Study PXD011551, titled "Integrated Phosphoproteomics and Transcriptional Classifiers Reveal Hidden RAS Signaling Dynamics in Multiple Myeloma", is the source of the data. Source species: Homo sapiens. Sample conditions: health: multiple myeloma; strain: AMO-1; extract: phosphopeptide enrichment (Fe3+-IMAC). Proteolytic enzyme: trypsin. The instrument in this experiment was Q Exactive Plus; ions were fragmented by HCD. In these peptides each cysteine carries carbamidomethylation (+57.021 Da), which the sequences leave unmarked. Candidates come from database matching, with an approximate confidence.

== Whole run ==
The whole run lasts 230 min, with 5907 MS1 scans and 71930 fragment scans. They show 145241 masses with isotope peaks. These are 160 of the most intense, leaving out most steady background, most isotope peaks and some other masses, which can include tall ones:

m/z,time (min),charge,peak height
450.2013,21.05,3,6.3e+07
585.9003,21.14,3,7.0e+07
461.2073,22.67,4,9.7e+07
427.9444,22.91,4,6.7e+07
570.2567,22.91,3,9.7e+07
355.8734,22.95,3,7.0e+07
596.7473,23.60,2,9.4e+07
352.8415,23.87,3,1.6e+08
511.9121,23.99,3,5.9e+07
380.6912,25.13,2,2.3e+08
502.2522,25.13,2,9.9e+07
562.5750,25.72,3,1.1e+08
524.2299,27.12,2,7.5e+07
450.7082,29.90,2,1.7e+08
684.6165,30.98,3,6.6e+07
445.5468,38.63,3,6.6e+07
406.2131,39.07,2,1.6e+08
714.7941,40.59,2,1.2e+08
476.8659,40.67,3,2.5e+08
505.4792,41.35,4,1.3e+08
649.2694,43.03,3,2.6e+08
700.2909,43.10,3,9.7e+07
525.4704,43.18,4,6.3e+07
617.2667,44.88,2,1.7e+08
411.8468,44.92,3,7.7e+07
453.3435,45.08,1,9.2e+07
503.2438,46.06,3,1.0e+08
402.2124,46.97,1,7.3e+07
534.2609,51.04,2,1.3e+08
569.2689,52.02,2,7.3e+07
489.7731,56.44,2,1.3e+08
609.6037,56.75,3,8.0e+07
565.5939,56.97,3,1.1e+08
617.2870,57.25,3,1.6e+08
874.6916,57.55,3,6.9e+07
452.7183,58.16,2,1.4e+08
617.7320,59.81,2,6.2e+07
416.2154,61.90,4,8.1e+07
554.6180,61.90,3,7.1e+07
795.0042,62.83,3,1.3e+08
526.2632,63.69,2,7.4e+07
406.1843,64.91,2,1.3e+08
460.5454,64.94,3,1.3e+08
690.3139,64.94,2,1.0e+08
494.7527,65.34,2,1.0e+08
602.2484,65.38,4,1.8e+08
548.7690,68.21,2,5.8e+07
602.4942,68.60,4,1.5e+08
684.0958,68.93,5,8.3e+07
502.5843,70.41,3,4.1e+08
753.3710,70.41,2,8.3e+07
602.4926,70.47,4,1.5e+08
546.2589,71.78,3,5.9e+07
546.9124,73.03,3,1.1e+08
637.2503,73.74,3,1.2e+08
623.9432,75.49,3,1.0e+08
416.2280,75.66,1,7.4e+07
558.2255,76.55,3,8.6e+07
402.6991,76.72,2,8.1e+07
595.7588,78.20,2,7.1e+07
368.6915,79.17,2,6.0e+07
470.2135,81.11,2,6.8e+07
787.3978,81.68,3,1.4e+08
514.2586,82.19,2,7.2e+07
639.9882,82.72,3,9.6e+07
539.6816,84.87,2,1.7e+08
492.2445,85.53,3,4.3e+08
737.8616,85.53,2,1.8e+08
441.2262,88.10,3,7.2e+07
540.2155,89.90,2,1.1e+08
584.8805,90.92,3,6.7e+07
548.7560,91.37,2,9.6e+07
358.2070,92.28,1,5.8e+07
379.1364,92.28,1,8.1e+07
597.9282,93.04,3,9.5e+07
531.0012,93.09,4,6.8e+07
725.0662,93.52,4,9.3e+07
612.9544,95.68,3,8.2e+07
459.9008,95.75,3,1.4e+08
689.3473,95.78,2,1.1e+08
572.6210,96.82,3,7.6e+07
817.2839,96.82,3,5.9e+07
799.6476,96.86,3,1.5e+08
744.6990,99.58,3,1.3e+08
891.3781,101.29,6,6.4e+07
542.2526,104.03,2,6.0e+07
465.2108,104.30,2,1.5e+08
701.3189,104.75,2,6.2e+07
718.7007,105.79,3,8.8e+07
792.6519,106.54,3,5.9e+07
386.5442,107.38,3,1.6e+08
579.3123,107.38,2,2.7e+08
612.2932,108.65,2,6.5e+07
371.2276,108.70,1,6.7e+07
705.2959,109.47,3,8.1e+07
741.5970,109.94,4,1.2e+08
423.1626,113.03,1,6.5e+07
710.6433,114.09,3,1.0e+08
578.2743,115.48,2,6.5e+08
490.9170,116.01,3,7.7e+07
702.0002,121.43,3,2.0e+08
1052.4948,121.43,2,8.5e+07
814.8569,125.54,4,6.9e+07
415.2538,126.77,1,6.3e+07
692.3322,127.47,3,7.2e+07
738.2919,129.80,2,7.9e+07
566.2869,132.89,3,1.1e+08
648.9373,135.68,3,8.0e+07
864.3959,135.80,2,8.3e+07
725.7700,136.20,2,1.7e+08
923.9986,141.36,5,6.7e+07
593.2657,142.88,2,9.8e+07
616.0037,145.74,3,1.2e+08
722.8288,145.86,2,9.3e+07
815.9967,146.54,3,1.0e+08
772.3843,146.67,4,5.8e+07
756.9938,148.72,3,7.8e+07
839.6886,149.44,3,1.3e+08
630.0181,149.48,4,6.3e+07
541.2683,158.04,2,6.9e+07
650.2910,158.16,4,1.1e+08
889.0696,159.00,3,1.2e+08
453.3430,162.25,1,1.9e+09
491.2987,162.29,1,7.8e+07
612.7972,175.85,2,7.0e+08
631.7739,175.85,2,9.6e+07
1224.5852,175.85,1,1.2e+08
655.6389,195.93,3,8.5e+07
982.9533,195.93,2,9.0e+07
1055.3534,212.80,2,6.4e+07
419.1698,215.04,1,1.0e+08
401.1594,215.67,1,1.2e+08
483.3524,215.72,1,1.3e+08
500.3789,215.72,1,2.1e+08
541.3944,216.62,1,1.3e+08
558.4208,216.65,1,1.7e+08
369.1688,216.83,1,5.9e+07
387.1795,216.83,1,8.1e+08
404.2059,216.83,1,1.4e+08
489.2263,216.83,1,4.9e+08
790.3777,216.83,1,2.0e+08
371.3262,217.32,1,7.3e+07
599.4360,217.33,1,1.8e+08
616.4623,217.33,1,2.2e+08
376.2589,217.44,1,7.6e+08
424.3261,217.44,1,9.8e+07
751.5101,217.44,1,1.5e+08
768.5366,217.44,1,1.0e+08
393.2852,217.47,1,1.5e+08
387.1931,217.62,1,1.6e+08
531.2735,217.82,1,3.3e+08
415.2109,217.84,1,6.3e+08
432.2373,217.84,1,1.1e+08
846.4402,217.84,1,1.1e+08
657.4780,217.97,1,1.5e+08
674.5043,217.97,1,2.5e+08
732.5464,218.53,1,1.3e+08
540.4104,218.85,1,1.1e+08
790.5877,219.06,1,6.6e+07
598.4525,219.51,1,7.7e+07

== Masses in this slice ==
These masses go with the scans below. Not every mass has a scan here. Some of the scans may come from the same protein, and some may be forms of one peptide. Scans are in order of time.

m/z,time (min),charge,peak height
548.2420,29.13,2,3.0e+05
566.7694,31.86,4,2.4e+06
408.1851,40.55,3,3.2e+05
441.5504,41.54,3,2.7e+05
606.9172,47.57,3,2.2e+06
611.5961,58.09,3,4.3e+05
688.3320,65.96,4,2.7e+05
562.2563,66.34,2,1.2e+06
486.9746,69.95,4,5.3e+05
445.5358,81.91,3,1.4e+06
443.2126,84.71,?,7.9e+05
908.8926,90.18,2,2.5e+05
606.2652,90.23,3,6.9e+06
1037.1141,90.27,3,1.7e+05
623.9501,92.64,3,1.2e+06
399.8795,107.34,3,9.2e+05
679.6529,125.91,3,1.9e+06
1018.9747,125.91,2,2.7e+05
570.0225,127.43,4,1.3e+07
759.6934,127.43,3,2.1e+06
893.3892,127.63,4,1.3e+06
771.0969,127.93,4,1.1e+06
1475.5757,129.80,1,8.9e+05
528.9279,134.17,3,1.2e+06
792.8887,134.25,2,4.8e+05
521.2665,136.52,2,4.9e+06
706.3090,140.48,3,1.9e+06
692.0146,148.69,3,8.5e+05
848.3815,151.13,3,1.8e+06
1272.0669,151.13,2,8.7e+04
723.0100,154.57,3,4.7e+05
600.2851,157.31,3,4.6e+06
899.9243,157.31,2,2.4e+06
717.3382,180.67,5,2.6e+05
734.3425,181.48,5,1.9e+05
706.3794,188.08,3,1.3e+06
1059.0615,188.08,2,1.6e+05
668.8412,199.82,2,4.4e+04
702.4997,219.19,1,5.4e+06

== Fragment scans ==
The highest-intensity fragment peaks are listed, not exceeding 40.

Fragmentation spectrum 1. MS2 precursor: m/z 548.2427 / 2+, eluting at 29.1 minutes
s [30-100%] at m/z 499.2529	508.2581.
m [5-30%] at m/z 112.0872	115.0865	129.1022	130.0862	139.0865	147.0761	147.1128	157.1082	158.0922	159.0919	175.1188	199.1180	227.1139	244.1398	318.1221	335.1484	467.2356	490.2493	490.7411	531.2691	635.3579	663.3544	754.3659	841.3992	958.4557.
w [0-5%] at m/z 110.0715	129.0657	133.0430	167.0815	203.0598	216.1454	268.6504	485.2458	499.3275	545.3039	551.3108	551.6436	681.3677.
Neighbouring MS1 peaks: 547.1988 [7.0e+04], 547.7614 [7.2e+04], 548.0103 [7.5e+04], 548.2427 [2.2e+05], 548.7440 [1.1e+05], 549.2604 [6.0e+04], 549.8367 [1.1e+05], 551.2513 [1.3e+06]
Shortlist:
1. RSPGS[Phospho]PVCR [99%]
Source protein: Glucocorticoid-induced transcript 1 protein (GLCCI1, Q86VQ1)
Peak annotations: 499.2529 precursor-H3PO4++ | 531.2691 y4+ | 467.2356 b5-H3PO4+ | 175.1188 y1+ | 244.1398 b2+ | 754.3659 y7-H3PO4+ | 157.1082 y1-H2O+ | 112.0872 immonium R-NH3 | 318.1221 y2-NH3+ | 227.1139 b2-NH3+ | 335.1484 y2+ | 663.3544 b7-H3PO4+ | 841.3992 y8-H3PO4+ | 158.0922 y1-NH3+ | 133.0430 immonium C(cam) | 216.1454 a2+

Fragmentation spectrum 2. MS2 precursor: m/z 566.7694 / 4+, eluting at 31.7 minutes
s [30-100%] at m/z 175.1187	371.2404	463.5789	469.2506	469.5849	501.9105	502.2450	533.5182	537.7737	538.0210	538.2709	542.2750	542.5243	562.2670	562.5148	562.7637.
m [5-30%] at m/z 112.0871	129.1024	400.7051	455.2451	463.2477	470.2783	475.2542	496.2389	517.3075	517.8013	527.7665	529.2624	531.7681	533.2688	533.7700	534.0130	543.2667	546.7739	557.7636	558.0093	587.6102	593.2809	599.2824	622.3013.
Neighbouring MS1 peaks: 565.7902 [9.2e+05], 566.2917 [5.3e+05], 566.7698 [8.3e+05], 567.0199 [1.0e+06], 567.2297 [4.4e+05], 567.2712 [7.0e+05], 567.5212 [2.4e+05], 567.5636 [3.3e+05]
Shortlist: no peptide assigned

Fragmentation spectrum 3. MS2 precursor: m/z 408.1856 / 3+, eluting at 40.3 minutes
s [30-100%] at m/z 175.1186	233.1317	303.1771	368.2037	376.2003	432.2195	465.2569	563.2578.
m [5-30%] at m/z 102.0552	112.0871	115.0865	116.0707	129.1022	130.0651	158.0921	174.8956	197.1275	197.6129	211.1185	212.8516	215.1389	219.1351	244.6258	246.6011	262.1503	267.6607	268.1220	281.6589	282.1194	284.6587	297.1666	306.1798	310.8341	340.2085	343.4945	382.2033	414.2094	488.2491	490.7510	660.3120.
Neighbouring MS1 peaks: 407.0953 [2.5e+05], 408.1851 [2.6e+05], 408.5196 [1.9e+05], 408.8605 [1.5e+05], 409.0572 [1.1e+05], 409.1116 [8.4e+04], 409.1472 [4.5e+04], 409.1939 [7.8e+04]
Shortlist:
1. ARS[Phospho]APPMEGAR [99%]
Source protein: Prostate tumor-overexpressed gene 1 protein (PTOV1, Q86YD1)
Peak annotations: 368.2037 b4-H3PO4+ | 175.1186 y1+ | 432.2195 y4+ | 303.1771 y3+ | 233.1317 b5-H3PO4++ | 563.2578 y5+ | 465.2569 b5-H3PO4+ | 158.0921 y1-NH3+ | 297.1666 b3-H3PO4+ | 660.3120 y6+ | 281.6589 b6-H3PO4++ | 112.0871 immonium R-NH3 | 282.1194 b5++ | 414.2094 y4-H2O+ | 211.1185 b2-NH3+ | 102.0552 immonium E

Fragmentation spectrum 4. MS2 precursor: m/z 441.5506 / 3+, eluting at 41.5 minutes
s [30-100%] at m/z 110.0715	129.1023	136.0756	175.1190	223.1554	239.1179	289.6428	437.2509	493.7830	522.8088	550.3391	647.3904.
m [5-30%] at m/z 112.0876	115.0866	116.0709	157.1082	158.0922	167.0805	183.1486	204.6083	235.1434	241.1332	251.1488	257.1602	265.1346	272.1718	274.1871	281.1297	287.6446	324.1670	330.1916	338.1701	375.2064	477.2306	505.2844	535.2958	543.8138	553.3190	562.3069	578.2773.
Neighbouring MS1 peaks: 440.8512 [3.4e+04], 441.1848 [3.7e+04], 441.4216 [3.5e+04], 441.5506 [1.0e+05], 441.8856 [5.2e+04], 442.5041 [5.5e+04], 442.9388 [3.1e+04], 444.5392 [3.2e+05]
Shortlist:
1. THRNS[Phospho]PLYVR [99%]
Source protein: Peroxisome proliferator-activated receptor gamma coactivator 1-alpha (PPARGC1A, Q9UBK2)
Peak annotations: 175.1190 y1+ | 437.2509 y3+ | 136.0756 immonium Y | 110.0715 immonium H | 289.6428 b5-H3PO4++ | 647.3904 y5+ | 550.3391 y4+ | 239.1179 b2+ | 493.7830 y8-H3PO4++ | 112.0876 immonium R-NH3 | 158.0922 y1-NH3+ | 578.2773 b5-H3PO4+ | 274.1871 y2+ | 157.1082 y1-H2O+ | 562.3069 y9-H3PO4++ | 257.1602 y2-NH3+ | 338.1701 b6-H3PO4++

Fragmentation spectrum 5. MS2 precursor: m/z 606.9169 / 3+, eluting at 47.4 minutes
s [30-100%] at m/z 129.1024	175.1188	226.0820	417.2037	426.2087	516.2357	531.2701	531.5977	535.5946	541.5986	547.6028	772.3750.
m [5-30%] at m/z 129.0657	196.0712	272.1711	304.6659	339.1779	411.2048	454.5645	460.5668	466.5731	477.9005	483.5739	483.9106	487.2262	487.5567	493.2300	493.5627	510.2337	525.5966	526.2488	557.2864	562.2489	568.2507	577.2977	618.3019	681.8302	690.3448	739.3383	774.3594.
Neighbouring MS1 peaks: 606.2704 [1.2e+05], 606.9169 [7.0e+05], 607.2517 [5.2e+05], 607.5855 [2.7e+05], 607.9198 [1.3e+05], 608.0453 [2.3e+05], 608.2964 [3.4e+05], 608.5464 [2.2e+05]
Shortlist:
1. SSS[Phospho]PERRS[Phospho]PGSPVCR [50%]
2. S[Phospho]SSPERRS[Phospho]PGSPVCR [25%]
3. SS[Phospho]SPERRS[Phospho]PGSPVCR [10%]
The doubt is over which residue is modified.
Source protein: Glucocorticoid-induced transcript 1 protein (GLCCI1, Q86VQ1)
Peak annotations, taking the likeliest candidate: 772.3750 y7+ | 531.2701 y4+ | 175.1188 y1+ | 493.5627 y12+++ M+1 | 493.2300 y12+++ | 739.3383 y12++ | 690.3448 y12-H3PO4++ | 577.2977 y10-H3PO4++ | 618.3019 y5+

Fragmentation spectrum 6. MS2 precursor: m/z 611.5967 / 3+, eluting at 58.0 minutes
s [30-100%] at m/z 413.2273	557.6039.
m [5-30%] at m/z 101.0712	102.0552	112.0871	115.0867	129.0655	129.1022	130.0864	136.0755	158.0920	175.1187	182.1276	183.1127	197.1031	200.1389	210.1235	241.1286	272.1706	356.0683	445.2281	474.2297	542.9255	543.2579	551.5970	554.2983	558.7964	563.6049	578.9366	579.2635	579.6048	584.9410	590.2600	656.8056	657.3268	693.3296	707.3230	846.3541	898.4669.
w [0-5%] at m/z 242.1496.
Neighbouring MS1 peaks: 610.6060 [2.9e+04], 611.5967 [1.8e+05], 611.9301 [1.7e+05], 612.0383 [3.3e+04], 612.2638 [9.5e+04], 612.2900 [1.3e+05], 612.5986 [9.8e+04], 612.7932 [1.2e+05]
Shortlist:
1. TRTDS[Phospho]TSDGRPAWM[Oxidation]R [50%]
2. TRTDSTS[Phospho]DGRPAWM[Oxidation]R [25%]
3. TRTDST[Phospho]SDGRPAWM[Oxidation]R [10%]
The doubt is over which residue is modified.
Source protein: Cytoplasmic dynein 1 heavy chain 1 (DYNC1H1, Q14204)
Peak annotations, taking the likeliest candidate: 413.2273 y7-CH4SO++ | 846.3541 b8-H3PO4+ | 445.2281 y7++ | 175.1187 y1+ | 543.2579 b5-H3PO4+ | 578.9366 precursor-H3PO4+++ | 579.2635 y4+ | 241.1286 b2-NH3+ | 474.2297 b4+ | 590.2600 precursor-CH4SO+++ | 158.0920 y1-NH3+ | 112.0871 immonium R-NH3 | 707.3230 b13-H3PO4++

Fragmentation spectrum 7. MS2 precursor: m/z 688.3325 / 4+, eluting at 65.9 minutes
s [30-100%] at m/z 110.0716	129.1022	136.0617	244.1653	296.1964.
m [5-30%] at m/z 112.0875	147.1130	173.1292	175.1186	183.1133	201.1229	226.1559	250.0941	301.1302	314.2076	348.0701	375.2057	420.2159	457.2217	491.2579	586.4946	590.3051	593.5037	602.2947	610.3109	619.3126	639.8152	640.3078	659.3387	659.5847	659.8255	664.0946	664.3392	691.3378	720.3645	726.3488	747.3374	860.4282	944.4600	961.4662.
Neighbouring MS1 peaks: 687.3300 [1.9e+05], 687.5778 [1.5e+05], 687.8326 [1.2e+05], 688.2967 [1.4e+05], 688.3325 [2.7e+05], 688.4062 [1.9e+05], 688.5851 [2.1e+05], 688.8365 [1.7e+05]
Shortlist:
1. EKDRQS[Phospho]PLHGNHITISHTQATGSR [85%]
Source protein: Glucocorticoid-induced transcript 1 protein (GLCCI1, Q86VQ1)
Peak annotations: 110.0716 immonium H | 619.3126 y6+ | 720.3645 y7+ | 175.1186 y1+ | 691.3378 b12-H3PO4++ | 491.2579 y5+ | 726.3488 b6-H3PO4+ | 420.2159 y4+ | 640.3078 b5-NH3+ | 112.0875 immonium R-NH3 | 944.4600 y9+ | 602.2947 y6-NH3+

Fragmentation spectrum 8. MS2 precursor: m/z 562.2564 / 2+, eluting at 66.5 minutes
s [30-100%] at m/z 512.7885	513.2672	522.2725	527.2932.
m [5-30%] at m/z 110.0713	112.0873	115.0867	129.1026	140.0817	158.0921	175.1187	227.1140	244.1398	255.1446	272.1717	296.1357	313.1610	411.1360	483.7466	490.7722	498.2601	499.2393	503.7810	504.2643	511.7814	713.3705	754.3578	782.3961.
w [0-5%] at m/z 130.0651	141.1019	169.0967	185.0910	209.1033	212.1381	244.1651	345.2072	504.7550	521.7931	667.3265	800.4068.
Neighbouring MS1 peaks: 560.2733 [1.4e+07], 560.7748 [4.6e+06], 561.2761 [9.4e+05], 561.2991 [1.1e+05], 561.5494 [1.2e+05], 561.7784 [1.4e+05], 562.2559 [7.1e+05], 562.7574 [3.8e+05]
Shortlist:
1. SRS[Phospho]WPASPR [99%]
Source protein: Prostate tumor-overexpressed gene 1 protein (PTOV1, Q86YD1)
Peak annotations: 513.2672 precursor-H3PO4++ | 527.2932 y5+ | 227.1140 b2-NH3+ | 175.1187 y1+ | 255.1446 y2-NH3+ | 782.3961 y7-H3PO4+ | 272.1717 y2+ | 713.3705 y6+ | 313.1610 b3-H3PO4+ | 499.2393 b4-H3PO4+ | 112.0873 immonium R-NH3 | 244.1398 b2+ | 754.3578 b7-H3PO4+ | 411.1360 b3+ | 158.0921 y1-NH3+ | 169.0967 internal PA | 667.3265 b6-H3PO4+ | 141.1019 internal PA-CO | 185.0910 internal SP

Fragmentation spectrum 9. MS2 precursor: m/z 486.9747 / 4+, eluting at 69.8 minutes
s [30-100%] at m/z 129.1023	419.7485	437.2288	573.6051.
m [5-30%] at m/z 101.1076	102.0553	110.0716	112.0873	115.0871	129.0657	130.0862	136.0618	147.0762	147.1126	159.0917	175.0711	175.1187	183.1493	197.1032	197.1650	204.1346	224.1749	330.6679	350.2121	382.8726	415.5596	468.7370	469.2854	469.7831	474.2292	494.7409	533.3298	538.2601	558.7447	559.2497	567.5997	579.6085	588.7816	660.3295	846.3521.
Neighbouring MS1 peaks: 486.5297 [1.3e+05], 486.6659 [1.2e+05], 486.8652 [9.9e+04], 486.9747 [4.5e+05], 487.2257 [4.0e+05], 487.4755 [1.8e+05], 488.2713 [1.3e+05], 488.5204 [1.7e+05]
Shortlist:
1. KTRT[Phospho]DSTSDGRPAWMR [35%]
2. KTRTDS[Phospho]TSDGRPAWMR [30%]
3. KT[Phospho]RTDSTSDGRPAWMR [20%]
The doubt is over which residue is modified.
Source protein: Cytoplasmic dynein 1 heavy chain 1 (DYNC1H1, Q14204)
Peak annotations, taking the likeliest candidate: 437.2288 y7++ | 175.1187 y1+ | 660.3295 y5+ | 538.2601 y9++ | 469.2854 b4-H3PO4+ | 112.0873 immonium R-NH3 | 330.6679 y5++ | 101.1076 a1+ | 474.2292 y3-H2O+ | 494.7409 y8++ | 159.0917 immonium W | 588.7816 y10++

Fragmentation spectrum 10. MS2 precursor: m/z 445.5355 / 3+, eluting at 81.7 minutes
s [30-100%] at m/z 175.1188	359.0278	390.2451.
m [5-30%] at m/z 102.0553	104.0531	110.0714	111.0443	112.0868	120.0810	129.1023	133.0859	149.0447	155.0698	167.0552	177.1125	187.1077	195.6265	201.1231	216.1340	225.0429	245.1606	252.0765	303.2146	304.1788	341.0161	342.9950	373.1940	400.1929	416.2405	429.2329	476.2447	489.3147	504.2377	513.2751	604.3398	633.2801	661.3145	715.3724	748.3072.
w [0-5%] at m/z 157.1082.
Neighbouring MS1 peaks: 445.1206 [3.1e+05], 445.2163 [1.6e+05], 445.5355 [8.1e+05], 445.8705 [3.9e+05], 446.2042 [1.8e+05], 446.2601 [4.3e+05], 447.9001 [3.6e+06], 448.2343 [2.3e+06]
Shortlist:
1. RFS[Phospho]MEDVSKR [99%]
Source protein: Cyclin-dependent kinase 18 (CDK18, Q07002)
Peak annotations: 390.2451 y3+ | 175.1188 y1+ | 304.1788 b2+ | 504.2377 b4-H3PO4+ | 748.3072 b6-H3PO4+ | 604.3398 y5+ | 102.0553 immonium E | 489.3147 y4+ | 373.1940 b3-H3PO4+ | 120.0810 immonium F | 245.1606 y4++ | 303.2146 y2+ | 187.1077 internal VS | 633.2801 b5-H3PO4+ | 216.1340 internal SK | 195.6265 y3++ | 715.3724 y6-H2O+ | 112.0868 immonium R-NH3 | 104.0531 immonium M | 157.1082 y1-H2O+

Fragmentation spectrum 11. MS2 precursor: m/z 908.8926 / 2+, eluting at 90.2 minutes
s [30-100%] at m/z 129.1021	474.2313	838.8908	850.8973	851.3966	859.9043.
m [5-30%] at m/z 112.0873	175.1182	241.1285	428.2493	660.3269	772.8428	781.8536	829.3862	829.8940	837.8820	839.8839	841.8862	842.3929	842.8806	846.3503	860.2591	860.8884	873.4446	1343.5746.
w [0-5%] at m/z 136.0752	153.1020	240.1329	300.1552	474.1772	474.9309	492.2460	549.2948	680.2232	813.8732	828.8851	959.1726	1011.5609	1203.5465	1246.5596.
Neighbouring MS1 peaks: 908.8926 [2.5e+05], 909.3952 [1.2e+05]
Shortlist:
1. TRTDS[Phospho]TSDGRPAWMR [35%]
2. TRTDSTS[Phospho]DGRPAWMR [35%]
3. TRTDST[Phospho]SDGRPAWMR [10%]
The doubt is over which residue is modified.
Source protein: Cytoplasmic dynein 1 heavy chain 1 (DYNC1H1, Q14204)
Peak annotations, taking the likeliest candidate: 859.9043 precursor-H3PO4++ | 474.2313 b4+ | 772.8428 b14-H3PO4++ | 175.1182 y1+ | 873.4446 y7+ | 241.1285 b2-NH3+ | 846.3503 b8-H3PO4+ | 660.3269 y5+ | 112.0873 immonium R-NH3 | 1343.5746 y11+ | 492.2460 y3+

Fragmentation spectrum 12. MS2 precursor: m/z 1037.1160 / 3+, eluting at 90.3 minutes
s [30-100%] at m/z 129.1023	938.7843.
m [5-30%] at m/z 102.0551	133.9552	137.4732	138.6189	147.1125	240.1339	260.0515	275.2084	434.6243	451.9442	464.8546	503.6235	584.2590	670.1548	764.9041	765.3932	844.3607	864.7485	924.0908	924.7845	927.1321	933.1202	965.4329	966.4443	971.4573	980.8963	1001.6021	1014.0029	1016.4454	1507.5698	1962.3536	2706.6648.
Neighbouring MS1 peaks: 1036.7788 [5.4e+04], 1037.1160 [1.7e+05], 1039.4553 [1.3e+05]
Shortlist: none found

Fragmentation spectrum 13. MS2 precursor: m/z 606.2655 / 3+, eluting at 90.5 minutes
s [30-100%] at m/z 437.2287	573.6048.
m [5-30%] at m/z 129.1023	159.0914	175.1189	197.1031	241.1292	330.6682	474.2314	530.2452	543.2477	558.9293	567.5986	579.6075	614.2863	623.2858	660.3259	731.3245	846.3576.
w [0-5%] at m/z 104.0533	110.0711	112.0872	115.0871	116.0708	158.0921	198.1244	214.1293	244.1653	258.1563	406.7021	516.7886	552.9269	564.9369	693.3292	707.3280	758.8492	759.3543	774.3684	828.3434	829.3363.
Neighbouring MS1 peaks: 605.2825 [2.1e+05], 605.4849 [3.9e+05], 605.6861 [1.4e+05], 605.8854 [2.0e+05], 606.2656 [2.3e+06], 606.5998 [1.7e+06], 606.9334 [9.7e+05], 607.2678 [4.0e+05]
Shortlist:
1. TRTDS[Phospho]TSDGRPAWMR [65%]
2. TRTDSTS[Phospho]DGRPAWMR [25%]
3. TRTDST[Phospho]SDGRPAWMR [10%]
The doubt is over which residue is modified.
Source protein: Cytoplasmic dynein 1 heavy chain 1 (DYNC1H1, Q14204)
Peak annotations, taking the likeliest candidate: 437.2287 y7++ | 573.6048 precursor-H3PO4+++ | 660.3259 y5+ | 175.1189 y1+ | 846.3576 b8-H3PO4+ | 330.6682 y5++ | 530.2452 b10-H3PO4++ | 241.1292 b2-NH3+ | 474.2314 b4+ | 159.0914 immonium W | 543.2477 b5-H3PO4+ | 614.2863 b12-H3PO4++ | 158.0921 y1-NH3+ | 112.0872 immonium R-NH3 | 707.3280 b13-H3PO4++ | 258.1563 b2+ | 214.1293 internal GR | 104.0533 immonium M

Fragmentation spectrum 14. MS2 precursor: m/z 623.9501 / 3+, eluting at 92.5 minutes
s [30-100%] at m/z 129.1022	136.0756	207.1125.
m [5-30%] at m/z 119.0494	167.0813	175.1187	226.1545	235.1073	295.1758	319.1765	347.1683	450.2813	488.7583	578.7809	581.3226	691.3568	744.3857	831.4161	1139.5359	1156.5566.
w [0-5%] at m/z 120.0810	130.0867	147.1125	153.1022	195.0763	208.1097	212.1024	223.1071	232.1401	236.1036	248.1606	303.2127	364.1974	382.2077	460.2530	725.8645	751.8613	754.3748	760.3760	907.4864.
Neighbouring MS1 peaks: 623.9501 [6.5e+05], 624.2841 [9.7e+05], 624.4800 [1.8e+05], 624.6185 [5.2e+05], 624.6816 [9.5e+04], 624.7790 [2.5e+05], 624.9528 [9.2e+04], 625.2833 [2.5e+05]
Shortlist:
1. YASS[Phospho]PKPNNSYMFKR [98%]
Source protein: Glucocorticoid-induced transcript 1 protein (GLCCI1, Q86VQ1)
Peak annotations: 136.0756 immonium Y | 207.1125 a2+ | 1156.5566 y9+ | 175.1187 y1+ | 581.3226 y4+ | 235.1073 b2+ | 744.3857 y5+ | 450.2813 y3+ | 226.1545 internal PK | 578.7809 y9++ | 1139.5359 y9-NH3+ | 831.4161 y6+ | 691.3568 y11++ | 120.0810 immonium F | 212.1024 internal PN | 303.2127 y2+ | 725.8645 y12-H3PO4++

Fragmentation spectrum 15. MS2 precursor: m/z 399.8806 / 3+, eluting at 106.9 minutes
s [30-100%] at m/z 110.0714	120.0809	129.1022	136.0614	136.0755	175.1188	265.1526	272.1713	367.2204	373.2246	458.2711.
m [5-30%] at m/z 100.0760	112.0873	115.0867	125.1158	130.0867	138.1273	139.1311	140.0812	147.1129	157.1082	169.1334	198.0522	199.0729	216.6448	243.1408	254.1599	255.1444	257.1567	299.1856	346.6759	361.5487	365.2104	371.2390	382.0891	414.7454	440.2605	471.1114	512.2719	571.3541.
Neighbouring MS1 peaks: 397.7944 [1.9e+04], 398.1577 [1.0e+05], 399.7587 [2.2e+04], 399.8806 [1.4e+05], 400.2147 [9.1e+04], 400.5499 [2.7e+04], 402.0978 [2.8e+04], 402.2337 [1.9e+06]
Shortlist:
1. RRFS[Phospho]LSVPR [99%]
Source protein: Cyclin-dependent kinase 18 (CDK18, Q07002)
Peak annotations: 367.2204 precursor-H3PO4+++ | 265.1526 b4-H3PO4++ | 272.1713 y2+ | 175.1188 y1+ | 458.2711 y4+ | 120.0809 immonium F | 255.1444 y2-NH3+ | 157.1082 b2++ | 371.2390 y3+ | 112.0873 immonium R-NH3 | 440.2605 y4-H2O+ | 414.7454 b7-H3PO4++ | 365.2104 b6-H3PO4++ | 254.1599 y2-H2O+ | 571.3541 y5+

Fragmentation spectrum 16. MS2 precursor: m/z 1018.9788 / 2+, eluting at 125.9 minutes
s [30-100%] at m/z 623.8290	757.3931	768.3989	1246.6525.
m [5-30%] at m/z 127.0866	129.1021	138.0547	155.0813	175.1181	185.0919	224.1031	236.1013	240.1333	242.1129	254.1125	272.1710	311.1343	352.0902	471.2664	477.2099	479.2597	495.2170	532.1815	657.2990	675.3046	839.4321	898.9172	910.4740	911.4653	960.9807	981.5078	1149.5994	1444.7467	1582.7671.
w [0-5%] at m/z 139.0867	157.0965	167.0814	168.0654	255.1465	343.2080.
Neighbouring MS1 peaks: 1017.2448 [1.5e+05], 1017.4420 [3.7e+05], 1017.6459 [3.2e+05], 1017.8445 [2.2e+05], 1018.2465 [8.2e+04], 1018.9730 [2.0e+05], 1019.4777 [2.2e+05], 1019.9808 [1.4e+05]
Shortlist:
1. GPSPSS[Phospho]PTPPAAAAPAEQAPR [95%]
Source protein: Glucocorticoid-induced transcript 1 protein (GLCCI1, Q86VQ1)
Peak annotations: 1246.6525 y13+ | 623.8290 y13++ | 768.3989 y7+ | 757.3931 y16-H3PO4++ | 1444.7467 y15+ | 1149.5994 y12+ | 910.4740 y9+ | 272.1710 y2+ | 839.4321 y8+ | 224.1031 b3-H2O+ | 981.5078 y10+ | 495.2170 b6-H3PO4+ | 471.2664 y4+ | 242.1129 b3+ | 352.0902 internal PSS[Phospho] | 175.1181 y1+ | 127.0866 a2+ | 185.0919 internal PS | 240.1333 internal PAA | 155.0813 b2+ | 479.2597 internal PPAAAA | 255.1465 y2-NH3+ | 343.2080 y3+ | 157.0965 internal PS-CO | 167.0814 internal PS-H2O

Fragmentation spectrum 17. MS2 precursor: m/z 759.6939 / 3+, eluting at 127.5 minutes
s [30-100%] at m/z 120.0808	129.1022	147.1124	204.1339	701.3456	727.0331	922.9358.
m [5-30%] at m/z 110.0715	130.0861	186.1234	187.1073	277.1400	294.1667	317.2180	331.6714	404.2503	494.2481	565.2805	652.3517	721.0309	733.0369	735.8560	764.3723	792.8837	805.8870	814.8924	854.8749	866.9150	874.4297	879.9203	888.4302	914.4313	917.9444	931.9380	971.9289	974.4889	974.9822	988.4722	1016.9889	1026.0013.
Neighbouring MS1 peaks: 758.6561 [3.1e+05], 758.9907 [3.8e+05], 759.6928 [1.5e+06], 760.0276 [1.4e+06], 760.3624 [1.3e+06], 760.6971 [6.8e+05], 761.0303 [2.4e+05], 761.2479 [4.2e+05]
Shortlist:
1. HRAEAPPLEREDS[Phospho]GTFSLGK [95%]
Source protein: Interferon-inducible double-stranded RNA-dependent protein kinase activator A (PRKRA, O75569)
Peak annotations: 204.1339 y2+ | 727.0331 precursor-H3PO4+++ | 129.1022 y1-H2O+ | 147.1124 y1+ | 120.0808 immonium F | 701.3456 b12++ | 130.0861 y1-NH3+ | 186.1234 y2-H2O+ | 931.9380 b17-H3PO4++ | 331.6714 b6++ | 110.0715 immonium H | 317.2180 y3+ | 404.2503 y4+ | 277.1400 b2-NH3+ | 735.8560 b13-H3PO4++ | 565.2805 b5+ | 814.8924 b15-H3PO4++ | 294.1667 b2+ | 494.2481 b4+ | 187.1073 y2-NH3+ | 1016.9889 b19-H3PO4++ | 888.4302 b16-H3PO4++ | 854.8749 b15-H2O++ | 971.9289 b17-H2O++ | 764.3723 b14-H3PO4++

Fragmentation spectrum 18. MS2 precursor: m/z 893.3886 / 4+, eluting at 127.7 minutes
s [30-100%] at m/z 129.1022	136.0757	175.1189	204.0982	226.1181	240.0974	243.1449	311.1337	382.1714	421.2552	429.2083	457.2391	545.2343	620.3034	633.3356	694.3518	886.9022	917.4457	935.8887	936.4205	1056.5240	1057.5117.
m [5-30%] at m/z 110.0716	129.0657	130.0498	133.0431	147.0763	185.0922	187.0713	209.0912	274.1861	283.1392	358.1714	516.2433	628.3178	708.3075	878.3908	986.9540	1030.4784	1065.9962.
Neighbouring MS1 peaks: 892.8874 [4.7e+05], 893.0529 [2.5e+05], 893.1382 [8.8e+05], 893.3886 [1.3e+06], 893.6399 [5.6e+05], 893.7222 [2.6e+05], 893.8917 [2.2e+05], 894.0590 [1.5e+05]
Shortlist:
1. NKDVYPSCSSTTASTVGNSSSHNTASQS[Phospho]PDFVR selected as M+2 [65%]
2. NKDVYPSCSSTTASTVGNSSSHNTAS[Phospho]QSPDFVR selected as M+2 [25%]
The doubt is over which residue is modified.
Source protein: F-box only protein 38 (FBXO38, Q6PIJ6)
Peak annotations, taking the likeliest candidate: 620.3034 b5+ | 633.3356 y5+ | 226.1181 b2-NH3+ | 421.2552 y3+ | 136.0757 immonium Y | 175.1189 y1+ | 457.2391 b4+ | 886.9022 y17-H3PO4++ | 935.8887 y17++ | 243.1449 b2+ | 917.4457 y8-H3PO4+ | 358.1714 b3+ | 1030.4784 y20-H3PO4++ | 185.0922 internal PS | 878.3908 b17++ | 1065.9962 y21-H3PO4++ | 133.0431 immonium C(cam) | 110.0716 immonium H | 986.9540 y19-H3PO4++ | 274.1861 y2+

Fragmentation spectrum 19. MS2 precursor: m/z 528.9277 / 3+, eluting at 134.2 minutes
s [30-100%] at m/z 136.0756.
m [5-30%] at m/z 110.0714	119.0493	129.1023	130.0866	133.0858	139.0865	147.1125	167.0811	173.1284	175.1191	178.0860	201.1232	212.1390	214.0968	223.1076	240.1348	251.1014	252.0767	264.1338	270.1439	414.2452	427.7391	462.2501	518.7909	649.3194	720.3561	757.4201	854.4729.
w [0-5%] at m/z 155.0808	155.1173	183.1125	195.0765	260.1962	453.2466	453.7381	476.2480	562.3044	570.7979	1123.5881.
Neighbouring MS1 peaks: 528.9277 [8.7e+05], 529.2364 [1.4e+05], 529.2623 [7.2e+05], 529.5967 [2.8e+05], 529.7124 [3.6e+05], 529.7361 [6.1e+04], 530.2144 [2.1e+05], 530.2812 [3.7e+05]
Shortlist:
1. YSISLS[Phospho]PPEQQKK [99%]
Source protein: Arf-GAP with coiled-coil, ANK repeat and PH domain-containing protein 2 (ACAP2, Q15057)
Peak annotations: 136.0756 immonium Y | 173.1284 internal SI-CO | 129.1023 y1-H2O+ | 223.1076 a2+ | 462.2501 y8-H3PO4++ | 854.4729 y7+ | 147.1125 y1+ | 757.4201 y6+ | 201.1232 internal SI | 427.7391 y7++ | 130.0866 y1-NH3+ | 251.1014 b2+ | 518.7909 y9-H3PO4++ | 562.3044 y10-H3PO4++ | 183.1125 internal SI-H2O

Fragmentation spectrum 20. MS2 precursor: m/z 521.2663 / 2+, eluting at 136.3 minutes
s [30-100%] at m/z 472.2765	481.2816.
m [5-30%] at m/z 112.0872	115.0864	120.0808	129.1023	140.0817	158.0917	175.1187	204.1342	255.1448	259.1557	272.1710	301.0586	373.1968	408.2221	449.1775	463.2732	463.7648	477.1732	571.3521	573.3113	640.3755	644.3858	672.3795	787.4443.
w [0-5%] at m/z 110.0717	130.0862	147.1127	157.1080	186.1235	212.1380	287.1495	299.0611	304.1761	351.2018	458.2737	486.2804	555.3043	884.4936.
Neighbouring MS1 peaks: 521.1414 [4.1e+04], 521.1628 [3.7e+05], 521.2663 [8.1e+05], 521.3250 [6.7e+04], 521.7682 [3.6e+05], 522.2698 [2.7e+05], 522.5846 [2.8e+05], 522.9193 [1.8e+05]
Against scan 15, the neutral mass is about 156.10 Da lighter. Shared peaks include that scan's y1+, y2+, y4+ and y5+.
Shortlist:
1. RFS[Phospho]LSVPR [99%]
Source protein: Cyclin-dependent kinase 18 (CDK18, Q07002)
Peak annotations: 472.2765 precursor-H3PO4++ | 255.1448 y2-NH3+ | 175.1187 y1+ | 120.0808 immonium F | 272.1710 y2+ | 112.0872 immonium R-NH3 | 787.4443 y7-H3PO4+ | 373.1968 b3-H3PO4+ | 672.3795 b6-H3PO4+ | 640.3755 y6-H3PO4+ | 573.3113 b5-H3PO4+ | 571.3521 y5+ | 158.0917 y1-NH3+ | 304.1761 b2+ | 157.1080 y1-H2O+ | 486.2804 b4-H3PO4+ | 458.2737 y4+ | 287.1495 b2-NH3+

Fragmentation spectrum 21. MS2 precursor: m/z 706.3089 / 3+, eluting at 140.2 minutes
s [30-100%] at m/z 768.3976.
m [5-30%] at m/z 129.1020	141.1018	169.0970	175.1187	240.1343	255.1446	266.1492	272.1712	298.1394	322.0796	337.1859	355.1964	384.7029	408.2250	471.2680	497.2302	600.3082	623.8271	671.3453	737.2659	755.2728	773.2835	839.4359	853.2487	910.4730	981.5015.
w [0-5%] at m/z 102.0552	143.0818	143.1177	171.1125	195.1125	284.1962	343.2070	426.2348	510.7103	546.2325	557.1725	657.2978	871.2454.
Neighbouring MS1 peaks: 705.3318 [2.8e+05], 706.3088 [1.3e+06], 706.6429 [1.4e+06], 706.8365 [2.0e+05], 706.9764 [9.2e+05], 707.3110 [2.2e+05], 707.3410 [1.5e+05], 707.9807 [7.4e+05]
Relative to scan 16, this peptide measures about 79.96 Da heavier. Shared peaks include that scan's y2+, y3+, y4+, y7+, y8+, y9+, y10+ and y13++. Moved by the same mass: scan 16's b3+ to 322.0796.
Shortlist:
1. GPS[Phospho]PSS[Phospho]PTPPAAAAPAEQAPR [55%]
2. GPS[Phospho]PSSPT[Phospho]PPAAAAPAEQAPR [15%]
3. GPS[Phospho]PS[Phospho]SPTPPAAAAPAEQAPR [15%]
The doubt is over which residue is modified.
Source protein: Glucocorticoid-induced transcript 1 protein (GLCCI1, Q86VQ1)
Peak annotations, taking the likeliest candidate: 768.3976 y7+ | 384.7029 y7++ | 337.1859 internal PPAA | 266.1492 internal PPA | 671.3453 y6+ | 169.0970 internal PA | 141.1018 internal PA-CO | 839.4359 y8+ | 471.2680 y4+ | 600.3082 y5+ | 853.2487 b8-H2O+ | 623.8271 y13++ | 910.4730 y9+ | 408.2250 internal PPAAA | 773.2835 b8-H3PO4+ | 272.1712 y2+ | 255.1446 y2-NH3+ | 298.1394 internal PAE | 981.5015 y10+ | 322.0796 b3+ | 240.1343 internal PAA | 175.1187 y1+ | 343.2070 y3+ | 143.0818 internal AA | 195.1125 internal PP | 102.0552 immonium E

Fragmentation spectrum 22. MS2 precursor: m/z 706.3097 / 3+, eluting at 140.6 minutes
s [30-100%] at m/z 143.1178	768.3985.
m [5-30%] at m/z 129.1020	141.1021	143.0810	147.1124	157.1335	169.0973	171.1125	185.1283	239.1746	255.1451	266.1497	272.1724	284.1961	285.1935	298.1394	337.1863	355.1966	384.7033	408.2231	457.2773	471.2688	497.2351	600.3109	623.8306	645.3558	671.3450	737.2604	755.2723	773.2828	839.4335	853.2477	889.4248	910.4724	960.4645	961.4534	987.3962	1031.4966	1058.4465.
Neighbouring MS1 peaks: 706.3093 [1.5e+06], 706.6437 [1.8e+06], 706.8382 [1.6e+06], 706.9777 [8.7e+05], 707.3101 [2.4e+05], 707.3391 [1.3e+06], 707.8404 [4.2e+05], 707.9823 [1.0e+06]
Shortlist:
1. GPS[Phospho]PSS[Phospho]PTPPAAAAPAEQAPR [25%]
2. GPSPSS[Phospho]PT[Phospho]PPAAAAPAEQAPR [20%]
3. GPSPS[Phospho]S[Phospho]PTPPAAAAPAEQAPR [20%]
4. GPS[Phospho]PSSPT[Phospho]PPAAAAPAEQAPR [5%]
The doubt is over which residue is modified.
Source protein: Glucocorticoid-induced transcript 1 protein (GLCCI1, Q86VQ1), if the peptide is right
Peak annotations, taking the likeliest candidate: 768.3985 y7+ | 384.7033 y7++ | 266.1497 internal PPA | 337.1863 internal PPAA | 671.3450 y6+ | 169.0973 internal PA | 889.4248 y18-H2O++ | 600.3109 y5+ | 471.2688 y4+ | 853.2477 b8-H2O+ | 839.4335 y8+ | 408.2231 internal PPAAA | 141.1021 internal PA-CO | 272.1724 y2+ | 910.4724 y9+ | 255.1451 y2-NH3+ | 623.8306 y13++ | 773.2828 b8-H3PO4+ | 497.2351 internal PAEQA | 298.1394 internal PAE | 143.0810 internal AA

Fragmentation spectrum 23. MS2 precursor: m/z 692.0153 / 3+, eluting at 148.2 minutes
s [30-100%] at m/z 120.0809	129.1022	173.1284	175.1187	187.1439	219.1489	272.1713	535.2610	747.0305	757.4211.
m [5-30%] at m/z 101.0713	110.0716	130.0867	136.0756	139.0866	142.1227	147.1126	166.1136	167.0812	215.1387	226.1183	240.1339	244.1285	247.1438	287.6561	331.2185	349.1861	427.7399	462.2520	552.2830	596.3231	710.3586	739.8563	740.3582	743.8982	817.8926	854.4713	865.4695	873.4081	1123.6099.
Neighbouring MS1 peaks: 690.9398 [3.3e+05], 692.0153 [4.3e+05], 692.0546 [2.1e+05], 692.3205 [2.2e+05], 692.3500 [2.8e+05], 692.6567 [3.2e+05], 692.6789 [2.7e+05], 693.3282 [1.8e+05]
Compared with scan 19, this peptide measures about 489.26 Da heavier. Shared peaks include scan 19's y1+, y6+, y7+ and y7++. Shifted by that mass: that scan's b2+ to 740.3582 (b6+ here).
Shortlist:
1. FVDKYSISLS[Phospho]PPEQQKK [98%]
Source protein: Arf-GAP with coiled-coil, ANK repeat and PH domain-containing protein 2 (ACAP2, Q15057)
Peak annotations: 120.0809 immonium F | 129.1022 y1-H2O+ | 219.1489 a2+ | 757.4211 y6+ | 427.7399 y7++ | 136.0756 immonium Y | 854.4713 y7+ | 247.1438 b2+ | 101.0713 immonium Q | 740.3582 b6+ | 147.1126 y1+ | 130.0867 y1-NH3+ | 462.2520 y8-H3PO4++ | 1123.6099 y10-H3PO4+ | 743.8982 y13-H3PO4++

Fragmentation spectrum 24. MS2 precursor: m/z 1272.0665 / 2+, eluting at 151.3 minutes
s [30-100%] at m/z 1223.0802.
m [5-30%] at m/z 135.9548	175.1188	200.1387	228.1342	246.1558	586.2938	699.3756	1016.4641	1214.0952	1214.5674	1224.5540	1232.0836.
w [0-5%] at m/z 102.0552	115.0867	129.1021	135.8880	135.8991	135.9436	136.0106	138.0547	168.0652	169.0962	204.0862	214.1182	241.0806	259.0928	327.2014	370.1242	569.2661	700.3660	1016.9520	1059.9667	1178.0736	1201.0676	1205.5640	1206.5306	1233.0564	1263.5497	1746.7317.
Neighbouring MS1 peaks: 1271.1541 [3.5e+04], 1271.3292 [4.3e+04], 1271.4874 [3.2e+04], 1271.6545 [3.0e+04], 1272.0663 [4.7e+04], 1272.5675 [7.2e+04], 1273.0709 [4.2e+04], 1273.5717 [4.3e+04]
Shortlist:
1. NLVSPAYCTQES[Phospho]REEIPGGEAR [65%]
2. NLVSPAYCT[Phospho]QESREEIPGGEAR [10%]
3. NLVS[Phospho]PAYCTQESREEIPGGEAR [10%]
The doubt is over which residue is modified.
Source protein: Gamma-taxilin (TXLNG, Q9NUQ3)
Peak annotations, taking the likeliest candidate: 1223.0802 precursor-H3PO4++ | 586.2938 y6+ | 246.1558 y2+ | 175.1188 y1+ | 699.3756 y7+ | 228.1342 b2+ | 200.1387 a2+ | 1016.4641 y18-H3PO4++ | 259.0928 internal EE | 327.2014 b3+ | 241.0806 internal EE-H2O | 102.0552 immonium E | 569.2661 y6-NH3+ | 1206.5306 y21-NH3++ | 169.0962 internal PA

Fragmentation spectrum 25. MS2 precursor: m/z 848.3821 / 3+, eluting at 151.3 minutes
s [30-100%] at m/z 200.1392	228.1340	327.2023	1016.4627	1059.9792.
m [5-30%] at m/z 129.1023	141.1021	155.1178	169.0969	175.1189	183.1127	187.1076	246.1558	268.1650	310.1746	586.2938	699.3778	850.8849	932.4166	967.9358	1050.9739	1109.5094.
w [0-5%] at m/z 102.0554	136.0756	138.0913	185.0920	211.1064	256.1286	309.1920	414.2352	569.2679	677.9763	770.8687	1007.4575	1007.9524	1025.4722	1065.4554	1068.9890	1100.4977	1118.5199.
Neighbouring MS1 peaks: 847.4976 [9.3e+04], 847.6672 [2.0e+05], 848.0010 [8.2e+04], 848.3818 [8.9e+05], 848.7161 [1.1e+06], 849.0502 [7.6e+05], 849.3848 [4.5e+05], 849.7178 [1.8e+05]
Shortlist:
1. NLVSPAYCTQES[Phospho]REEIPGGEAR [60%]
2. NLVSPAYCT[Phospho]QESREEIPGGEAR [35%]
The doubt is over which residue is modified.
Source protein: Gamma-taxilin (TXLNG, Q9NUQ3)
Peak annotations, taking the likeliest candidate: 200.1392 a2+ | 228.1340 b2+ | 1059.9792 y19-H3PO4++ | 1016.4627 y18-H3PO4++ | 327.2023 b3+ | 586.2938 y6+ | 1109.5094 y20-H3PO4++ | 246.1558 y2+ | 175.1189 y1+ | 932.4166 y16-H3PO4++ | 141.1021 internal PA-CO | 967.9358 y17-H3PO4++ | 187.1076 internal VS | 268.1650 internal IPG | 850.8849 y15-H3PO4++ | 310.1746 b3-NH3+ | 699.3778 y7+ | 169.0969 internal PA | 309.1920 b3-H2O+ | 569.2679 y6-NH3+ | 256.1286 internal SPA | 185.0920 internal SP | 770.8687 y14-H3PO4++ | 414.2352 b4+ | 1100.4977 b20-H3PO4++ | 1065.4554 y18++ | 136.0756 immonium Y | 102.0554 immonium E | 211.1064 b2-NH3+

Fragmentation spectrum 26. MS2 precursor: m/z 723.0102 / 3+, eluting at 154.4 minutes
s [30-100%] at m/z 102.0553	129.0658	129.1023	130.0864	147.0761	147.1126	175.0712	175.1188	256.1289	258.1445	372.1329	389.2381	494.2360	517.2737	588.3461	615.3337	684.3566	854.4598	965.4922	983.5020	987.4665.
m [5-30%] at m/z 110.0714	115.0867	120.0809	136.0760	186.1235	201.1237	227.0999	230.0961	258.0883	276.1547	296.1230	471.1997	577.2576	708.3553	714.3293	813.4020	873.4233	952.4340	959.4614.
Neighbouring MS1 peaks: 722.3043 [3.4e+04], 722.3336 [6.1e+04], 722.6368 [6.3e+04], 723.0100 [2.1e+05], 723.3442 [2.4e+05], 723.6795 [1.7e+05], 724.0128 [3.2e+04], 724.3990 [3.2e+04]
Shortlist:
1. SSVSRVPCNVEGIS[Phospho]PELEK [99%]
Source protein: Glucocorticoid-induced transcript 1 protein (GLCCI1, Q86VQ1)
Peak annotations: 615.3337 y5+ | 129.1023 y1-H2O+ | 517.2737 b5+ | 854.4598 y8-H3PO4+ | 987.4665 b9+ | 102.0553 immonium E | 983.5020 y9-H3PO4+ | 147.0761 a2+ | 175.0712 b2+ | 147.1126 y1+ | 684.3566 y6-H3PO4+ | 256.1289 b3-H2O+ | 494.2360 b9++ | 389.2381 y3+ | 372.1329 internal PCN | 130.0864 y1-NH3+ | 258.1445 y2-H2O+ | 258.0883 internal PC | 873.4233 b8+ | 227.0999 internal PE | 276.1547 y2+ | 952.4340 y8+ | 230.0961 internal PC-CO | 471.1997 internal VPCN

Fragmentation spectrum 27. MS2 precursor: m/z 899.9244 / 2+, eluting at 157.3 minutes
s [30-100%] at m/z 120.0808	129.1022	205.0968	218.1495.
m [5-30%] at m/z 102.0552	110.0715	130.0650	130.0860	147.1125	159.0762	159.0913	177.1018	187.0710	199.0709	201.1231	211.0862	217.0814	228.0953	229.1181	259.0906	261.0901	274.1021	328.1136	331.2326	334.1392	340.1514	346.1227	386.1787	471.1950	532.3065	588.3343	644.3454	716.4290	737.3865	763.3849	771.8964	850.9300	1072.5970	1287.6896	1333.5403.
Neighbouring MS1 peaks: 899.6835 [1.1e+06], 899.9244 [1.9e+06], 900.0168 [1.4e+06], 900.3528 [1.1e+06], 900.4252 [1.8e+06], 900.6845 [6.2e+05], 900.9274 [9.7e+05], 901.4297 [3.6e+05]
Shortlist:
1. SAS[Phospho]WGSADQLKEQIAK [98%]
Source protein: Glucocorticoid-induced transcript 1 protein (GLCCI1, Q86VQ1)
Peak annotations: 129.1022 y1-H2O+ | 218.1495 y2+ | 147.1125 y1+ | 102.0552 immonium E | 228.0953 b3-H3PO4+ | 771.8964 y14-H3PO4++ | 737.3865 y13++ | 159.0913 immonium W | 850.9300 precursor-H3PO4++ | 130.0860 y1-NH3+ | 1287.6896 y12+ | 159.0762 b2+ | 187.0710 internal AD | 716.4290 y6+ | 201.1231 y2-NH3+ | 471.1950 b5-H3PO4+ | 588.3343 y5+ | 644.3454 y12++ | 331.2326 y3+ | 1072.5970 y9+ | 274.1021 internal SAD

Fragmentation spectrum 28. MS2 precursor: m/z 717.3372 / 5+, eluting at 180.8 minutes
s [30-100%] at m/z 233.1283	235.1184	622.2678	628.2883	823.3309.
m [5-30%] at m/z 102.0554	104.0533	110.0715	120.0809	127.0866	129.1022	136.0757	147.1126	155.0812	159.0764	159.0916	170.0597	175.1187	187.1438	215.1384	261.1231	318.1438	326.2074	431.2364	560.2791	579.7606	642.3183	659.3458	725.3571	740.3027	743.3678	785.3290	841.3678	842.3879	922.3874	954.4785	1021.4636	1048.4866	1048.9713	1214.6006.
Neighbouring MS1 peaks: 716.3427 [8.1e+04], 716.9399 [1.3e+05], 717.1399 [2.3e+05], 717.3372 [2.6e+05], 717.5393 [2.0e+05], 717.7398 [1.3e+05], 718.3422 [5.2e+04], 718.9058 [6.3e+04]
Shortlist:
1. RTS[Phospho]SLDTITGPYLTGQWPRDPHVHYPSCMK selected as M+2 [35%]
2. RTSS[Phospho]LDTITGPYLTGQWPRDPHVHYPSCMK selected as M+2 [35%]
3. RT[Phospho]SSLDTITGPYLTGQWPRDPHVHYPSCMK selected as M+2 [20%]
The doubt is over which residue is modified.
Source protein: Glucocorticoid-induced transcript 1 protein (GLCCI1, Q86VQ1)
Peak annotations, taking the likeliest candidate: 628.2883 y10++ | 622.2678 y5+ | 823.3309 b7-H2O+ | 235.1184 internal PH | 136.0757 immonium Y | 155.0812 internal GP | 129.1022 y1-H2O+ | 922.3874 y7+ | 642.3183 b6-H3PO4+ | 261.1231 y2-NH3+ | 110.0715 immonium H | 785.3290 y6+ | 159.0916 immonium W | 127.0866 internal GP-CO | 318.1438 internal GPY | 147.1126 y1+ | 1048.4866 y17++ | 187.1438 internal TI-CO | 740.3027 b6+ | 104.0533 immonium M | 743.3678 b7-H3PO4+ | 215.1384 internal TI | 1021.4636 y8+ | 579.7606 y9++ | 159.0764 internal TG

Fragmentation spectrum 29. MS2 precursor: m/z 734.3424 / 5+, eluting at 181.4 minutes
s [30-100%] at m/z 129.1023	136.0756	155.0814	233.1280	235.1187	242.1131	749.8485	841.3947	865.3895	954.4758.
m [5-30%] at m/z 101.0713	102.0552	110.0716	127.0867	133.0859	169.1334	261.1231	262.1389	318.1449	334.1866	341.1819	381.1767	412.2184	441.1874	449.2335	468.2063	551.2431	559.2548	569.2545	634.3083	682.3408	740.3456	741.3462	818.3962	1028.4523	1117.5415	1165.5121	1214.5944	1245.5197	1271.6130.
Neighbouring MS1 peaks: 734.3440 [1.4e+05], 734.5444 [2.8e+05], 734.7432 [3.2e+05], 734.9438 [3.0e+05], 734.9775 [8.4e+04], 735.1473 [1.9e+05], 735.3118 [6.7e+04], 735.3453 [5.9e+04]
Shortlist:
1. TS[Phospho]SLDTITGPYLTGQWPRDPHVHYPSCMKDK [20%]
2. TSS[Phospho]LDTITGPYLTGQWPRDPHVHYPSCMKDK [15%]
3. T[Phospho]SSLDTITGPYLTGQWPRDPHVHYPSCMKDK [10%]
4. TSSLDTITGPY[Phospho]LTGQWPRDPHVHYPSCMKDK [5%]
The doubt is over which residue is modified.
Source protein: Glucocorticoid-induced transcript 1 protein (GLCCI1, Q86VQ1), if the peptide is right
Peak annotations, taking the likeliest candidate: 749.8485 y12++ | 865.3895 y7+ | 129.1023 y1-H2O+ | 136.0756 immonium Y | 110.0716 immonium H | 1165.5121 y9+ | 1028.4523 y8+ | 318.1449 internal GPY | 101.0713 immonium Q | 334.1866 internal PHV | 262.1389 y2+ | 634.3083 internal PHVHY

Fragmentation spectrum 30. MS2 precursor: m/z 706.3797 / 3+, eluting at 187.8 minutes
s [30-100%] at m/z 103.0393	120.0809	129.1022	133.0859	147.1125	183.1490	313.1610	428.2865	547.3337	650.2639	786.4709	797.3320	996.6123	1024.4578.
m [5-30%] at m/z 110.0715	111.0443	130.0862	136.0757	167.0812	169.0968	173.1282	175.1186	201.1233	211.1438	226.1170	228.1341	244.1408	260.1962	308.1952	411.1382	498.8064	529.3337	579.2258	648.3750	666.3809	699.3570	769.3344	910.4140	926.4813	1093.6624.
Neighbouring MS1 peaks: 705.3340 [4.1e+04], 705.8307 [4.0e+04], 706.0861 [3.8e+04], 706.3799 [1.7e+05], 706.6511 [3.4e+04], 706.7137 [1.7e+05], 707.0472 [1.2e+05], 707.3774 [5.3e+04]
Shortlist:
1. RSS[Phospho]PAAFINPPIGTVTPALK [90%]
2. RS[Phospho]SPAAFINPPIGTVTPALK [5%]
The doubt is over which residue is modified.
Source protein: Polymerase delta-interacting protein 3 (POLDIP3, Q9BY77)
Peak annotations, taking the likeliest candidate: 547.3337 y11++ | 120.0809 immonium F | 797.3320 b7+ | 129.1022 y1-H2O+ | 650.2639 b6+ | 428.2865 y4+ | 313.1610 b3-H3PO4+ | 1024.4578 b9+ | 996.6123 y10+ | 786.4709 y8+ | 183.1490 internal PI-CO | 147.1125 y1+ | 926.4813 b9-H3PO4+ | 1093.6624 y11+ | 169.0968 internal PA | 130.0862 y1-NH3+ | 699.3570 b7-H3PO4+ | 910.4140 b8+ | 529.3337 y5+ | 260.1962 y2+ | 579.2258 b5+ | 498.8064 y10++ | 228.1341 internal IN | 201.1233 internal TV | 211.1438 internal PI | 244.1408 b2+ | 411.1382 b3+ | 769.3344 a7+ | 173.1282 internal TV-CO | 308.1952 internal PPI

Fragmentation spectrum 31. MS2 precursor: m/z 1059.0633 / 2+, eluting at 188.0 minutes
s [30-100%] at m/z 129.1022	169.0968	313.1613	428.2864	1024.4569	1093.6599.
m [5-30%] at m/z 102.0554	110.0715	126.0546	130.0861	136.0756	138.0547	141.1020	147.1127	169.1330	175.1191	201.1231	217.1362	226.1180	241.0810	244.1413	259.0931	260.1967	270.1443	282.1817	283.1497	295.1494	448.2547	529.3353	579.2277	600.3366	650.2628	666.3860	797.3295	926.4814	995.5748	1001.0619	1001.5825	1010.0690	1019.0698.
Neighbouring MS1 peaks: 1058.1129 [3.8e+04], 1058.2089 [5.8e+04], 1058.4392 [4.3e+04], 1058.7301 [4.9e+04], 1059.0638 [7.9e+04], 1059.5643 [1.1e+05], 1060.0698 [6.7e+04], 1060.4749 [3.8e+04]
The same neutral mass as scan 30, at another charge and at about the same time. Shared peaks include that scan's b6+, b7+, b9+, y1+, y2+, y4+, y5+ and y11+.
Shortlist:
1. RSS[Phospho]PAAFINPPIGTVTPALK [90%]
2. RS[Phospho]SPAAFINPPIGTVTPALK [5%]
The doubt is over which residue is modified.
Source protein: Polymerase delta-interacting protein 3 (POLDIP3, Q9BY77)
Peak annotations, taking the likeliest candidate: 428.2864 y4+ | 313.1613 b3-H3PO4+ | 129.1022 y1-H2O+ | 1024.4569 b9+ | 1093.6599 y11+ | 169.0968 internal PA | 1010.0690 precursor-H3PO4++ | 244.1413 b2+ | 529.3353 y5+ | 260.1967 y2+ | 926.4814 b9-H3PO4+ | 147.1127 y1+ | 650.2628 b6+ | 282.1817 internal PAL | 579.2277 b5+ | 141.1020 internal PA-CO | 130.0861 y1-NH3+ | 797.3295 b7+ | 270.1443 internal TPA | 201.1231 internal TV

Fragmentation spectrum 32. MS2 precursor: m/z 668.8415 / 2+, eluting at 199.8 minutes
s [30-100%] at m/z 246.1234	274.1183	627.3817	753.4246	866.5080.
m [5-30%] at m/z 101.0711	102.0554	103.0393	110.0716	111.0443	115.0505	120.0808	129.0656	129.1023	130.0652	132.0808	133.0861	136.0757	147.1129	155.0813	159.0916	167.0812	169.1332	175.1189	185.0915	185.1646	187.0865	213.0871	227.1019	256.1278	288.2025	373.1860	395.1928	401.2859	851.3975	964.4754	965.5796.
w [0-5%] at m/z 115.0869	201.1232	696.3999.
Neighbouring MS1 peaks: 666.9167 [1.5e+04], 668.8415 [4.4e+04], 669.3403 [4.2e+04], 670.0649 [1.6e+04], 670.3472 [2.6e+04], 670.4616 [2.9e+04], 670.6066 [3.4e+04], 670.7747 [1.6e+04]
Shortlist:
1. SWVIGS[Phospho]PEILR [90%]
Source protein: Microtubule-associated serine/threonine-protein kinase 2 (MAST2, Q6P0Q8)
Peak annotations: 274.1183 b2+ | 246.1234 a2+ | 753.4246 y7-H3PO4+ | 866.5080 y8-H3PO4+ | 627.3817 y5+ | 965.5796 y9-H3PO4+ | 175.1189 y1+ | 102.0554 immonium E | 373.1860 b3+ | 159.0916 immonium W | 288.2025 y2+ | 401.2859 y3+ | 964.4754 y8+ | 227.1019 internal PE | 851.3975 y7+ | 696.3999 y6-H3PO4+

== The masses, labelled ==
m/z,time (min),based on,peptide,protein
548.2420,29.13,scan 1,RSPGS[Phospho]PVCR,GLCCI1
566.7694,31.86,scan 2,unassigned,-
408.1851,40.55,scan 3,ARS[Phospho]APPMEGAR,PTOV1
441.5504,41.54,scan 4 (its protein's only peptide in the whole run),THRNS[Phospho]PLYVR,PPARGC1A (rests on one peptide)
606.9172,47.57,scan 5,SSS[Phospho]PERRS[Phospho]PGSPVCR (site uncertain),GLCCI1
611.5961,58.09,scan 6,TRTDS[Phospho]TSDGRPAWM[Oxidation]R (site uncertain),DYNC1H1
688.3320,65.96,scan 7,EKDRQS[Phospho]PLHGNHITISHTQATGSR,GLCCI1
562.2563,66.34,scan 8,SRS[Phospho]WPASPR,PTOV1
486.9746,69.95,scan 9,KTRT[Phospho]DSTSDGRPAWMR (site uncertain),DYNC1H1
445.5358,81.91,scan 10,RFS[Phospho]MEDVSKR,CDK18
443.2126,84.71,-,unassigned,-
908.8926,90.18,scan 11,TRTDS[Phospho]TSDGRPAWMR (site uncertain),DYNC1H1
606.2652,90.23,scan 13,TRTDS[Phospho]TSDGRPAWMR (site uncertain),DYNC1H1
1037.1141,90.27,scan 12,unassigned,-
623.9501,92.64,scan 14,YASS[Phospho]PKPNNSYMFKR,GLCCI1
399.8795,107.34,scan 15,RRFS[Phospho]LSVPR,CDK18
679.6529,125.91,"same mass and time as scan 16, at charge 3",GPSPSS[Phospho]PTPPAAAAPAEQAPR,GLCCI1
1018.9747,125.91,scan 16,GPSPSS[Phospho]PTPPAAAAPAEQAPR,GLCCI1
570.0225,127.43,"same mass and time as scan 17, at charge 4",HRAEAPPLEREDS[Phospho]GTFSLGK,PRKRA
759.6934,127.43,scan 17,HRAEAPPLEREDS[Phospho]GTFSLGK,PRKRA
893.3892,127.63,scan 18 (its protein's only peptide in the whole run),NKDVYPSCSSTTASTVGNSSSHNTASQS[Phospho]PDFVR selected as M+2 (site uncertain),FBXO38 (rests on one peptide)
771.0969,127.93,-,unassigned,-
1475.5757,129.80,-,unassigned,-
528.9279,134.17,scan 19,YSISLS[Phospho]PPEQQKK,ACAP2
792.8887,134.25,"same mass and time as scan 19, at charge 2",YSISLS[Phospho]PPEQQKK,ACAP2
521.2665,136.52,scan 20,RFS[Phospho]LSVPR,CDK18
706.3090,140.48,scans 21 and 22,GPS[Phospho]PSS[Phospho]PTPPAAAAPAEQAPR (site uncertain),GLCCI1
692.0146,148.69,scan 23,FVDKYSISLS[Phospho]PPEQQKK,ACAP2
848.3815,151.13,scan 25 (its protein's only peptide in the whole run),NLVSPAYCTQES[Phospho]REEIPGGEAR (site uncertain),TXLNG (rests on one peptide)
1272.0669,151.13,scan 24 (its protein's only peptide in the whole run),NLVSPAYCTQES[Phospho]REEIPGGEAR (site uncertain),TXLNG (rests on one peptide)
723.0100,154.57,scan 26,SSVSRVPCNVEGIS[Phospho]PELEK,GLCCI1
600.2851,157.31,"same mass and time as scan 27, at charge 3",SAS[Phospho]WGSADQLKEQIAK,GLCCI1
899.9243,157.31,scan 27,SAS[Phospho]WGSADQLKEQIAK,GLCCI1
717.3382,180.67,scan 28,RTS[Phospho]SLDTITGPYLTGQWPRDPHVHYPSCMK selected as M+2 (site uncertain),GLCCI1
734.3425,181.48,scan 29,TS[Phospho]SLDTITGPYLTGQWPRDPHVHYPSCMKDK (only a guess),"GLCCI1, if the peptide is right"
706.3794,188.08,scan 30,RSS[Phospho]PAAFINPPIGTVTPALK (site uncertain),POLDIP3
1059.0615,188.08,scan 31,RSS[Phospho]PAAFINPPIGTVTPALK (site uncertain),POLDIP3
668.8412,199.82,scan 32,SWVIGS[Phospho]PEILR,MAST2
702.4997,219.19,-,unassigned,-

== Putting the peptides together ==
- Scans 1, 5, 7, 14, 16, 21, 26, 27 and 28: 8 peptides of Glucocorticoid-induced transcript 1 protein (GLCCI1, Q86VQ1). These scans cover residues 103-123, 138-152, 169-198, 221-236, 253-276, 290-308 and 403-417 of its 547 residues. Scans 22 and 29 may belong here too.
- Scans 3 and 8: 2 peptides of Prostate tumor-overexpressed gene 1 protein (PTOV1, Q86YD1). These scans cover residues 34-42 and 51-61 of its 416 residues.
- Scans 6, 9, 11 and 13: 2 peptides of Cytoplasmic dynein 1 heavy chain 1 (DYNC1H1, Q14204). These scans cover residues 4363-4378 of its 4646 residues.
- Scans 10, 15 and 20: 3 peptides of Cyclin-dependent kinase 18 (CDK18, Q07002). These scans cover residues 11-19 and 87-96 of its 474 residues.
- Scans 19 and 23: 2 peptides of Arf-GAP with coiled-coil, ANK repeat and PH domain-containing protein 2 (ACAP2, Q15057). These scans cover residues 512-528 of its 778 residues.